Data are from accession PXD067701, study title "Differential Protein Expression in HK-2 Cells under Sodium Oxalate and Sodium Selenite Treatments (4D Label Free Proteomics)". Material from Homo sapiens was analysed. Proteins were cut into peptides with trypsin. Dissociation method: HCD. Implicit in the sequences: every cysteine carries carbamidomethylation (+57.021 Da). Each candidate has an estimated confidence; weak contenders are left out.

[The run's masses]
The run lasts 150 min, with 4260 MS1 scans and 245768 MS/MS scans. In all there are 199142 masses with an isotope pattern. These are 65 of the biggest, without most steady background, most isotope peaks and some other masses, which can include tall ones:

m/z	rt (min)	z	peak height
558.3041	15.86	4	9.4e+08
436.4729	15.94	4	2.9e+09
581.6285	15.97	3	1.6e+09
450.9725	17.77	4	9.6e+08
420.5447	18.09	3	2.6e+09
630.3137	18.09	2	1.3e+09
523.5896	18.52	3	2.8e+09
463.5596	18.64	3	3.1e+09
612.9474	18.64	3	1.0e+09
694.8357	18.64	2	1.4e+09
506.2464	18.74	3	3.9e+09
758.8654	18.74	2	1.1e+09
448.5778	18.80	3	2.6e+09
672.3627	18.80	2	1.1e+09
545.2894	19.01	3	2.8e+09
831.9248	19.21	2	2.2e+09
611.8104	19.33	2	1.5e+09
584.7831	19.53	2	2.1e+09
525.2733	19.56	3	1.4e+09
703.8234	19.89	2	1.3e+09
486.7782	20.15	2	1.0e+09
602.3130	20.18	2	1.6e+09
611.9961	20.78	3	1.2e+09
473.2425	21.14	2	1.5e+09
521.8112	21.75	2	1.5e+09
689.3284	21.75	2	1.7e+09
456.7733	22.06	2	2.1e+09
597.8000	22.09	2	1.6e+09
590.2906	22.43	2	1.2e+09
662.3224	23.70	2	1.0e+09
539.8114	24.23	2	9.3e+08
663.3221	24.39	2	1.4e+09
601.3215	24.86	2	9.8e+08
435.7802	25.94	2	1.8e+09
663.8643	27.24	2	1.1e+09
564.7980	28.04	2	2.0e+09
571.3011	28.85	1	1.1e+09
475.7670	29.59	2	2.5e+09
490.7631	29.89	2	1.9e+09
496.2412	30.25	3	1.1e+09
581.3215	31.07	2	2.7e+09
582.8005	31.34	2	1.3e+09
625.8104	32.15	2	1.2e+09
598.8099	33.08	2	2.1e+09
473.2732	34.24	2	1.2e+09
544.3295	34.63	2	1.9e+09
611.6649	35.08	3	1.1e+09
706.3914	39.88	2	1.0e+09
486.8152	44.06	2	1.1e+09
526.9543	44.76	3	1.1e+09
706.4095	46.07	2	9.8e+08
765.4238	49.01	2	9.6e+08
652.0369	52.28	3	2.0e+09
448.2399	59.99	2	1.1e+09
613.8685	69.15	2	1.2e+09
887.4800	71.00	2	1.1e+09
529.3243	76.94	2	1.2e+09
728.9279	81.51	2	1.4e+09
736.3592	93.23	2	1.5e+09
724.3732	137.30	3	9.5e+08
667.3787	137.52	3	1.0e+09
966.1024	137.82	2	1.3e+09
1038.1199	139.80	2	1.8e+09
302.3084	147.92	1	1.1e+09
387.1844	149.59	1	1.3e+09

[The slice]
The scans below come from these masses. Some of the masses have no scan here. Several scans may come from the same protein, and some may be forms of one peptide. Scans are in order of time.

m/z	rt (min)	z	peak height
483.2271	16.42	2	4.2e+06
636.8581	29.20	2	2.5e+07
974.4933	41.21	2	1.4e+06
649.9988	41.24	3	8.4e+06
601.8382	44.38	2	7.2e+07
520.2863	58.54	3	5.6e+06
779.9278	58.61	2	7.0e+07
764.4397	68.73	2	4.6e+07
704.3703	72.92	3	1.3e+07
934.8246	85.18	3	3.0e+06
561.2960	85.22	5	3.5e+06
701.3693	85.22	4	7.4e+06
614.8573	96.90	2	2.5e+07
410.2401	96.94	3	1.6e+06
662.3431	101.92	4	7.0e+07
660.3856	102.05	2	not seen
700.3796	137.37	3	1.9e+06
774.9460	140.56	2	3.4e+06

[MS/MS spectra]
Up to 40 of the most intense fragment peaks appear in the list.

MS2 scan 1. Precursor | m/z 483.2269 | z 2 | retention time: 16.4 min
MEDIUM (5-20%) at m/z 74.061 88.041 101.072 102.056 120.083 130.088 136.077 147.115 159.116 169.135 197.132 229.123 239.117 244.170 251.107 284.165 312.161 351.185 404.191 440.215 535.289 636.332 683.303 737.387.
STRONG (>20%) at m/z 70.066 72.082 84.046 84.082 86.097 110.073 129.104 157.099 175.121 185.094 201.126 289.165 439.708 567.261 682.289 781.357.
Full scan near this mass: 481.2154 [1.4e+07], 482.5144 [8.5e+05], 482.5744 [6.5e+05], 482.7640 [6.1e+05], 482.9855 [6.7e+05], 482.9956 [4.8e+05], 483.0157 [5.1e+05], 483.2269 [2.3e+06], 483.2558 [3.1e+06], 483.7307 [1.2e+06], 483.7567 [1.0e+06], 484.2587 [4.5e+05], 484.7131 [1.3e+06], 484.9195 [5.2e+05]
Matched peaks: y1 +R at 175.12, y3 +GG at 289.17, y4 +D at 404.19, y5 +Y at 567.26, y6 +D at 682.29, y7 +V at 781.36, y8^2 +P at 439.71, b2 +SP at 185.09, b3 +V at 284.17, a2 at 157.10, internal PV-CO at 169.14, internal PV at 197.13, internal PVD at 312.16, Imm-P at 70.07, Imm-V at 72.08, Imm-D at 88.04, Imm-Y at 136.08
Suggested sequence: SPVDYDGGR, probability 99%
Protein: Protein disulfide-isomerase A6 (PDIA6, Q15084)

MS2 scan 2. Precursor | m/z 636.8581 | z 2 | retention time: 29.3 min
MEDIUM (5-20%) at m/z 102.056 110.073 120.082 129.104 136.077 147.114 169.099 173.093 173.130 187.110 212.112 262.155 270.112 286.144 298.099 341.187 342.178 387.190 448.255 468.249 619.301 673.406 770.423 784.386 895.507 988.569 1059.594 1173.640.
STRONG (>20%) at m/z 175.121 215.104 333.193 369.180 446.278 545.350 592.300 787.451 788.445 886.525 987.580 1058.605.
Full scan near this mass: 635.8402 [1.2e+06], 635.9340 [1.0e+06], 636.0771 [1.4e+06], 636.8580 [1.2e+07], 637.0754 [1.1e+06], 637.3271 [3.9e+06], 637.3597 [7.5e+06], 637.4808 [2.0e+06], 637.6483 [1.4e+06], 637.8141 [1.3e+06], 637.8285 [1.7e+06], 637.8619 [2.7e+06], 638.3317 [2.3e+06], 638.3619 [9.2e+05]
Matched peaks: y1 +R at 175.12, y2 +S at 262.16, y3 +A at 333.19, y4 +L at 446.28, y5 +V at 545.35, y6 +Q at 673.41, y7 +N at 787.45, y8 +V at 886.53, y9 +T at 987.58, y10 +A at 1058.61, y11 +D at 1173.64, b2 +VD at 215.10, b3 +A at 286.14, b4 +T at 387.19, y7-NH3 at 770.42, b4-H2O at 369.18, b5-H2O at 468.25, a2 at 187.11, internal AT at 173.09
Suggested sequence: VDATVNQVLASR, probability 99%
Protein: Protein disulfide-isomerase A6 (PDIA6, Q15084)

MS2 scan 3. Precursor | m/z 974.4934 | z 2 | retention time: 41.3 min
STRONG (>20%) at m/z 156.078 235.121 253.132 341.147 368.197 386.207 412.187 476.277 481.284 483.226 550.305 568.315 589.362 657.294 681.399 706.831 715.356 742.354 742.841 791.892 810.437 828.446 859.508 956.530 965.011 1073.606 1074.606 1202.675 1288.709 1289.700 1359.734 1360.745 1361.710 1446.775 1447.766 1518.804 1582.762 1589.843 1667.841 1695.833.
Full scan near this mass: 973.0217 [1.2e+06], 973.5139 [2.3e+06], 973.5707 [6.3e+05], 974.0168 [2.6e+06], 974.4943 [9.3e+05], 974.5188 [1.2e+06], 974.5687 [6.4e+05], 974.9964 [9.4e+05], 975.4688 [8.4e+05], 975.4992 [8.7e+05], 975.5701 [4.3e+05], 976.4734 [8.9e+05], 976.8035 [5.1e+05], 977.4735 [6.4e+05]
Matched peaks: y1 +H at 156.08, y2 +P at 253.13, y10^2 at 568.32, b10^2 at 657.29, b11^2 +V at 706.83, b12^2 +A at 742.35, b13 +V at 1582.76, b13^2 at 791.89, b14 +L at 1695.83, y2-H2O at 235.12
Suggested sequence: RTCEEHQLCVVAVLPH, probability 85%
Protein: Protein disulfide-isomerase A6 (PDIA6, Q15084)

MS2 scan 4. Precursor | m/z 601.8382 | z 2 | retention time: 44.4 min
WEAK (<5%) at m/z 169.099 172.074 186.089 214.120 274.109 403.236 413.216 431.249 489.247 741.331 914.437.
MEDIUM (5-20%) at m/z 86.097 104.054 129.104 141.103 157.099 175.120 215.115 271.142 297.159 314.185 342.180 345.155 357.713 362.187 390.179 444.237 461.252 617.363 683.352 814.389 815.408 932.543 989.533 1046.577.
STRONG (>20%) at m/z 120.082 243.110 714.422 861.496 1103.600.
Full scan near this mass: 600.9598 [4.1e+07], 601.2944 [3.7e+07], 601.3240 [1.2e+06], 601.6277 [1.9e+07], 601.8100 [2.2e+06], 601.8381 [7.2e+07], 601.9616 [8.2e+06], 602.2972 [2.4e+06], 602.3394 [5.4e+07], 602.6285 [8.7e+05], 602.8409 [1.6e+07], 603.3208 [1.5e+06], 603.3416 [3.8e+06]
Matched peaks: y1 +R at 175.12, y3 +VE at 403.24, y5 +TI at 617.36, y6 +P at 714.42, y6^2 at 357.71, y7 +F at 861.50, y7^2 at 431.25, y8 +A at 932.54, y9 +G at 989.53, y10 +G at 1046.58, y11 +G at 1103.60, b2 +VG at 157.10, b3 +G at 214.12, b4 +G at 271.14, b5 +A at 342.18, b6 +F at 489.25, a2 at 129.10, a5 at 314.19, a6 at 461.25, internal GGG at 172.07, internal GGA at 186.09, internal GGGA at 243.11, Imm-L/I at 86.10, Imm-F at 120.08
Suggested sequence: VGGGAFPTIVER, probability 99%
Protein: Protein disulfide-isomerase A6 (PDIA6, Q15084)

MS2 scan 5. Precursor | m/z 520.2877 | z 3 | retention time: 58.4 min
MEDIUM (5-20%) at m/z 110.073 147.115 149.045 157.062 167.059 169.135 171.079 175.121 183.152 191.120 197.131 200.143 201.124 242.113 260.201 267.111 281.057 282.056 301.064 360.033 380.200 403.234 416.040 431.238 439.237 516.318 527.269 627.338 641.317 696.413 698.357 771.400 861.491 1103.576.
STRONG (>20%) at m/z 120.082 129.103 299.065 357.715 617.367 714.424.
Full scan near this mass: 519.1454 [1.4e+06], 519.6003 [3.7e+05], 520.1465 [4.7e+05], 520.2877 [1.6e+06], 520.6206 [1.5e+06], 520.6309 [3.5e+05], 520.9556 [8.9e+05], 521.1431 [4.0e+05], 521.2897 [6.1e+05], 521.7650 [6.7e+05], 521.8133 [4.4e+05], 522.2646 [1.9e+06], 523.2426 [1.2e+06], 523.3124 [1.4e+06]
Against scan 4, the neutral mass is about 356.18 Da heavier. Shared peaks include scan 4's y1, y3, y5, y6, y6^2 and y7. Moved by the same mass: that scan's b5 to 698.36 (b9 here).
Matched peaks: y1 +R at 175.12, y3 +VE at 403.23, y4 +I at 516.32, y5 +T at 617.37, y6 +P at 714.42, y6^2 at 357.72, y7 +F at 861.49, b9 at 698.36, y6-H2O at 696.41, b2-H2O at 171.08, b3-H2O at 242.11, internal PV-CO at 169.14, internal PV at 197.13, internal PVGGGA at 439.24, Imm-F at 120.08
Suggested sequence: STAPVGGGAFPTIVER, probability 90%
Protein: Protein disulfide-isomerase A6 (PDIA6, Q15084)

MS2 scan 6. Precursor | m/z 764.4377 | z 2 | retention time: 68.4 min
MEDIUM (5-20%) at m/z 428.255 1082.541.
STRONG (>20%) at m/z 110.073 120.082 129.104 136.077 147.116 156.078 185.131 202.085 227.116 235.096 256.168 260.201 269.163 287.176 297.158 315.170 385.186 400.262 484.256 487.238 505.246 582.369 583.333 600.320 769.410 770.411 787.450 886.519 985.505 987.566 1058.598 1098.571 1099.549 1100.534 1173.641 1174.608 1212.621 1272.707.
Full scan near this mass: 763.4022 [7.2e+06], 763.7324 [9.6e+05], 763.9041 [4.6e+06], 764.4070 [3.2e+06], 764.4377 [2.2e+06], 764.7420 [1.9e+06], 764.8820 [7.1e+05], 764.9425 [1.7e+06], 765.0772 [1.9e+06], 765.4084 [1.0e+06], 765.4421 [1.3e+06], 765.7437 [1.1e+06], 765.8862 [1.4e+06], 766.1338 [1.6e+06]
Compared with scan 2, this peptide measures about 255.16 Da heavier. Recurring here: that scan's y7, y8, y9, y10 and y11.
Matched peaks: y7 at 787.45, y8 +V at 886.52, y9 +T at 987.57, y10 +A at 1058.60, y11 +D at 1173.64, y12 +V at 1272.71, b2 +LA at 185.13, b3 +A at 256.17, internal TVN-H2O at 297.16, internal TVN at 315.17
Suggested sequence: LAAVDATVNQVLASR, probability 99%
Protein: Protein disulfide-isomerase A6 (PDIA6, Q15084)

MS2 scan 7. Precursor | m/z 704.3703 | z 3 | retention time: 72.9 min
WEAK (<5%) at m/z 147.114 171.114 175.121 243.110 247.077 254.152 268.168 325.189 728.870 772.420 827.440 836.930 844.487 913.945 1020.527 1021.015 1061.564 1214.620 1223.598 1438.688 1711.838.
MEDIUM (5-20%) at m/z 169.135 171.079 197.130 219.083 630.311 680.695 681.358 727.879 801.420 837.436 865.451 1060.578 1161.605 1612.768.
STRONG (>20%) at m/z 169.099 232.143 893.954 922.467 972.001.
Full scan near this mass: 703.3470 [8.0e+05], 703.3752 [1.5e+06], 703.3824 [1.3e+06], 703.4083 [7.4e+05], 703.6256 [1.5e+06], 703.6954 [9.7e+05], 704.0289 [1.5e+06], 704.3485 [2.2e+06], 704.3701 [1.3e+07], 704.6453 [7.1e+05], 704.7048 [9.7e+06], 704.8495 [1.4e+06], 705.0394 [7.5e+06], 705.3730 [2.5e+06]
Matched peaks: y1 +R at 175.12, y2 +G at 232.14, y5 +PWD at 630.31, y12^2 at 727.88, y13^2 +F at 801.42, y14^2 +A at 836.93, y15^2 +G at 865.45, y16^2 +G at 893.95, y17^2 +G at 922.47, y18^2 +V at 972.00, y19^2 +P at 1020.53, b2 +AP at 169.10, b3 +V at 268.17, b4 +G at 325.19, y17-NH3^2 at 913.95, b10-H2O at 837.44, internal PV-CO at 169.14, internal PV at 197.13, internal GGGA at 243.11, internal PVG at 254.15
Suggested sequence: APVGGGAFPTIVEREPWDGR, probability 99%
Protein: Protein disulfide-isomerase A6 (PDIA6, Q15084)

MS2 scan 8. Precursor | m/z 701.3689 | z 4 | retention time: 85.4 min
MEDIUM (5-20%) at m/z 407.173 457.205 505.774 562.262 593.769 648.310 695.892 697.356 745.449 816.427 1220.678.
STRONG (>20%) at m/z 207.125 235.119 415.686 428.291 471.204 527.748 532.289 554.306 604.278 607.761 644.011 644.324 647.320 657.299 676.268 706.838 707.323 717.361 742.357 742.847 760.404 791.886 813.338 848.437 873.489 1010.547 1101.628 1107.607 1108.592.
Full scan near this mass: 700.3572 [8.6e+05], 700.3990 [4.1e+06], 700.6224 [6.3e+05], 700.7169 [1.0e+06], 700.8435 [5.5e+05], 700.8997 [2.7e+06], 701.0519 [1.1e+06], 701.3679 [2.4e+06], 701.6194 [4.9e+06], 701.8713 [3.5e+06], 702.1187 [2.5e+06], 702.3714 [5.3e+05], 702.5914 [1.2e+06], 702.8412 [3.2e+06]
Against scan 3, this peptide measures about 854.47 Da heavier. The peaks in common include that scan's b10^2, b11^2, b12^2 and b13^2. Moved by the same mass: that scan's y1 to 1010.55 (y10 here), y2 to 1107.61 (y11 here).
Matched peaks: y6 at 532.29, y7 +D at 647.32, y8 +L at 760.40, y9 +I at 873.49, y10 +H at 1010.55, y10^2 at 505.77, y11 +P at 1107.61, y11^2 at 554.31, y12 +L at 1220.68, y14^2 +AV at 695.89, y15^2 +V at 745.45, b5 at 676.27, b6 +H at 813.34, b6^2 at 407.17, b7^2 +Q at 471.20, b8^2 +L at 527.75, b9^2 +C at 607.76, b10^2 +V at 657.30, b11^2 +V at 706.84, b12^2 +A at 742.36, b13^2 +V at 791.89, b14^2 +L at 848.44, internal PH-CO at 207.13, internal PH at 235.12
Suggested sequence: RTCEEHQLCVVAVLPHILDTGAAGR, probability 99%
Protein: Protein disulfide-isomerase A6 (PDIA6, Q15084)

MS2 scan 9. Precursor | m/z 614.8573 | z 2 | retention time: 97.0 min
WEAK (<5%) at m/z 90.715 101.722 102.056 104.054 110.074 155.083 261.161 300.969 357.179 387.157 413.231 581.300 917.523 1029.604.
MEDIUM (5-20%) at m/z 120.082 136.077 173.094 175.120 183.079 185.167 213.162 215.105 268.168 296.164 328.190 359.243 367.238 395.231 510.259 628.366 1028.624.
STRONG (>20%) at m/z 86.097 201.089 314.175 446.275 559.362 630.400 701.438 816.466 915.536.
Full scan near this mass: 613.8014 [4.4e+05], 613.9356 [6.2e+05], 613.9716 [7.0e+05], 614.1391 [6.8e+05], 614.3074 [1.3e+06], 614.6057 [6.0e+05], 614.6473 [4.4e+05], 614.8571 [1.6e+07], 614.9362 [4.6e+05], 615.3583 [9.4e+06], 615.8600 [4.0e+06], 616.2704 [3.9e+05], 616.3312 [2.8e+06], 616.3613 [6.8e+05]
Matched peaks: y1 +R at 175.12, y3 +AL at 359.24, y4 +S at 446.28, y5 +L at 559.36, y6 +A at 630.40, y7 +A at 701.44, y8 +D at 816.47, y9 +V at 915.54, y10 +I at 1028.62, b2 +EA at 201.09, b3 +I at 314.18, b2-H2O at 183.08, b3-H2O at 296.16, b4-H2O at 395.23, b5-H2O at 510.26, b6-H2O at 581.30, a1 at 102.06, a2 at 173.09, internal IV-CO at 185.17, internal IV at 213.16, internal VD at 215.11, internal IVD at 328.19, internal VDAA at 357.18, Imm-L/I at 86.10
Suggested sequence: EAIVDAALSALR, probability 99%
Protein: Protein disulfide-isomerase A6 (PDIA6, Q15084)

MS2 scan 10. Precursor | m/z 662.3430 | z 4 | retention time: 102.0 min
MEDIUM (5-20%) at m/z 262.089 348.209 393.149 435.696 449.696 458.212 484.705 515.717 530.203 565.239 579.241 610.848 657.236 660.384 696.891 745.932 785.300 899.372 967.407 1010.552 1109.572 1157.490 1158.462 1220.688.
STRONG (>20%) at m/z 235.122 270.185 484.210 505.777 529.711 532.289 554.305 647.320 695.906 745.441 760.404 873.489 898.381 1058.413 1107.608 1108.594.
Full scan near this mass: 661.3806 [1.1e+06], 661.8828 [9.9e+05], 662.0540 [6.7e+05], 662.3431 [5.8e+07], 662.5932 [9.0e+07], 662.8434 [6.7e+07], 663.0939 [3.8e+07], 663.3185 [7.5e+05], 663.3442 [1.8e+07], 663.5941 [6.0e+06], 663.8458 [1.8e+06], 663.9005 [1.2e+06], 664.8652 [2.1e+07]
Relative to scan 8, the neutral mass is about 156.10 Da lighter. Recurring here: that scan's y9, y10, y10^2, y11, y11^2, y12, y14^2 and y15^2. Moved by the same mass, divided by the ion's charge: that scan's b6 to 657.24 (b5 here), b7^2 to 393.15 (b6^2 here), b8^2 to 449.70 (b7^2 here), b9^2 to 529.71 (b8^2 here), b10^2 to 579.24 (b9^2 here).
Matched peaks: y6 at 532.29, y7 +D at 647.32, y8 +L at 760.40, y9 +I at 873.49, y10 +H at 1010.55, y10^2 at 505.78, y11 +P at 1107.61, y11^2 at 554.31, y12 +L at 1220.69, y12^2 at 610.85, y13^2 +V at 660.38, y14^2 +A at 695.91, y15^2 +V at 745.44, b2 +TC at 262.09, b5 +EEH at 657.24, b6 +Q at 785.30, b6^2 at 393.15, b7 +L at 898.38, b7^2 at 449.70, b8 +C at 1058.41, b8^2 at 529.71, b9 +V at 1157.49, b9^2 at 579.24, internal PH at 235.12, internal VVA at 270.19, internal LPH at 348.21
Suggested sequence: TCEEHQLCVVAVLPHILDTGAAGR, probability 99%
Protein: Protein disulfide-isomerase A6 (PDIA6, Q15084)

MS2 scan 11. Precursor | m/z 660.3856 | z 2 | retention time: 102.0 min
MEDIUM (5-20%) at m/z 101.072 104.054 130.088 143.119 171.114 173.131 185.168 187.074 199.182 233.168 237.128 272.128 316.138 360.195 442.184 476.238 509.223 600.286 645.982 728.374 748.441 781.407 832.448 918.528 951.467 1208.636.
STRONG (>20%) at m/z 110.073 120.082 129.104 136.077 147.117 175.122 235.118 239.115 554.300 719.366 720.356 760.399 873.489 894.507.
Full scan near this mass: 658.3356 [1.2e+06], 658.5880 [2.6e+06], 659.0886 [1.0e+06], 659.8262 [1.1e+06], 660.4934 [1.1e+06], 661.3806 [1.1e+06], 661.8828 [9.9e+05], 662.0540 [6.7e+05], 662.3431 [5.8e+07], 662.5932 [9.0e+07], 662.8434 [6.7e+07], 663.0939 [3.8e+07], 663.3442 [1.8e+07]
Against scan 10, the neutral mass is about 1326.59 Da lighter. Recurring here: that scan's y8, y9 and y11^2.
Matched peaks: y1 +R at 175.12, y8 at 760.40, y9 +I at 873.49, y11^2 +PH at 554.30, a2 at 185.17, Imm-H at 110.07
Suggested sequence: VLPHILDTGAAGR, probability 60%
Protein: Protein disulfide-isomerase A6 (PDIA6, Q15084), if the peptide is right

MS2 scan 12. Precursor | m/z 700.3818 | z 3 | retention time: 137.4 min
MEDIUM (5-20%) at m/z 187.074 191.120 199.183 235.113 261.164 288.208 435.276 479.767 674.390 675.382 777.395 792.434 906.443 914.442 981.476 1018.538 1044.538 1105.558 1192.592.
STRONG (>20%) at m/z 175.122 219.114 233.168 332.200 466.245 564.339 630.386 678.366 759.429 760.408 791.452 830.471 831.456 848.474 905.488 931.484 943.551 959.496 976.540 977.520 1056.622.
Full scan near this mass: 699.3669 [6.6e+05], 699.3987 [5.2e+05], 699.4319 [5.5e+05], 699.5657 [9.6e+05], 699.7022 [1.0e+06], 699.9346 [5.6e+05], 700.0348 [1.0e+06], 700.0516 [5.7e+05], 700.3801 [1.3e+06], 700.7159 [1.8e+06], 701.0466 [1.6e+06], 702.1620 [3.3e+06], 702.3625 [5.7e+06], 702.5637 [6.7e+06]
Matched peaks: y1 +R at 175.12, y2 +L at 288.21, y3 +F at 435.28, y5 +NE at 678.37, y6 +I at 791.45, y7 +G at 848.47, y8 +Q at 976.54, y9 +E at 1105.56, y10 +S at 1192.59, b2 +FA at 219.11, b3 +L at 332.20, b16^2 at 906.44, y7-H2O at 830.47, y7-NH3 at 831.46, y8-NH3 at 959.50, y8-H2O^2 at 479.77, b9-NH3 at 977.52, a2 at 191.12, internal FL-CO at 233.17, internal FL at 261.16
Suggested sequence: FALLK[Carbamyl]GSFSEQGINEFLR, probability 90%
Protein: Protein disulfide-isomerase A6 (PDIA6, Q15084)

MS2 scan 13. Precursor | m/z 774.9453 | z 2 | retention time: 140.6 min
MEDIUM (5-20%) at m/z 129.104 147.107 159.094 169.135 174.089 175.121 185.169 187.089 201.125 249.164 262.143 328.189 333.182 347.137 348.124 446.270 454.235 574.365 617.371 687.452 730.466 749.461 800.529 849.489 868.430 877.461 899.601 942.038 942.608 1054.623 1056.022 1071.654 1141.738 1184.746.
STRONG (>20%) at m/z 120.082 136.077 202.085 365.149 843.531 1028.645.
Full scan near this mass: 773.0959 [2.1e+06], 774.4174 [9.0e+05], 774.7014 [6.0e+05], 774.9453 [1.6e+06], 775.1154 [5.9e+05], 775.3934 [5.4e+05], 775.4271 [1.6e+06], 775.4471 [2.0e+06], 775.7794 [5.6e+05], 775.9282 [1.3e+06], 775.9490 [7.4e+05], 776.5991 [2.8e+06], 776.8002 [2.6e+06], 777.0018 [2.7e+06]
Matched peaks: y2 +DK at 262.14, y3 +A at 333.18, y4 +L at 446.27, y5 +K[Carbamyl] at 617.37, y6 +L at 730.47, y7 +L at 843.53, y8 +V at 942.61, y9 +E at 1071.65, y10 +L at 1184.75, b2 +NS at 202.09, b3 +Y at 365.15, y1-H2O at 129.10, y9-NH3 at 1054.62, b3-H2O at 347.14, b3-NH3 at 348.12, a2 at 174.09, Imm-Y at 136.08
Suggested sequence: NSYLEVLLK[Carbamyl]LADK, probability 80%
Protein: Protein disulfide-isomerase A6 (PDIA6, Q15084), if the peptide is right

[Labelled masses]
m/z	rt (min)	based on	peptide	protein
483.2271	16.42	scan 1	SPVDYDGGR	PDIA6
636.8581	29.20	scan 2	VDATVNQVLASR	PDIA6
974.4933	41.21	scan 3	RTCEEHQLCVVAVLPH	PDIA6
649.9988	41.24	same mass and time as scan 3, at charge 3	RTCEEHQLCVVAVLPH	PDIA6
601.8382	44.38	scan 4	VGGGAFPTIVER	PDIA6
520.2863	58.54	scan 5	STAPVGGGAFPTIVER	PDIA6
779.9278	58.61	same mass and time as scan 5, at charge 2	STAPVGGGAFPTIVER	PDIA6
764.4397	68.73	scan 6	LAAVDATVNQVLASR	PDIA6
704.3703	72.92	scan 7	APVGGGAFPTIVEREPWDGR	PDIA6
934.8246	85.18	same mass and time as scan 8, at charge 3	RTCEEHQLCVVAVLPHILDTGAAGR	PDIA6
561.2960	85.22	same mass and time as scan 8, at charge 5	RTCEEHQLCVVAVLPHILDTGAAGR	PDIA6
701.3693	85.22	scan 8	RTCEEHQLCVVAVLPHILDTGAAGR	PDIA6
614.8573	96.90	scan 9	EAIVDAALSALR	PDIA6
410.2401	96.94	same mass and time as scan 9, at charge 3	EAIVDAALSALR	PDIA6
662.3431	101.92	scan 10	TCEEHQLCVVAVLPHILDTGAAGR	PDIA6
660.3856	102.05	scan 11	VLPHILDTGAAGR (uncertain)	PDIA6, if the peptide is right
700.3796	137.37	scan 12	FALLK[Carbamyl]GSFSEQGINEFLR	PDIA6
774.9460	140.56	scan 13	NSYLEVLLK[Carbamyl]LADK (uncertain)	PDIA6, if the peptide is right

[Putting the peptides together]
- Scans 1, 2, 3, 4, 5, 6, 7, 8, 9, 10 and 12: 11 peptides of Protein disulfide-isomerase A6 (PDIA6, Q15084). These scans cover residues 121-132, 217-231, 248-256, 289-313, 369-386 and 394-415 of its 440 residues. Scans 11 and 13 may belong here too.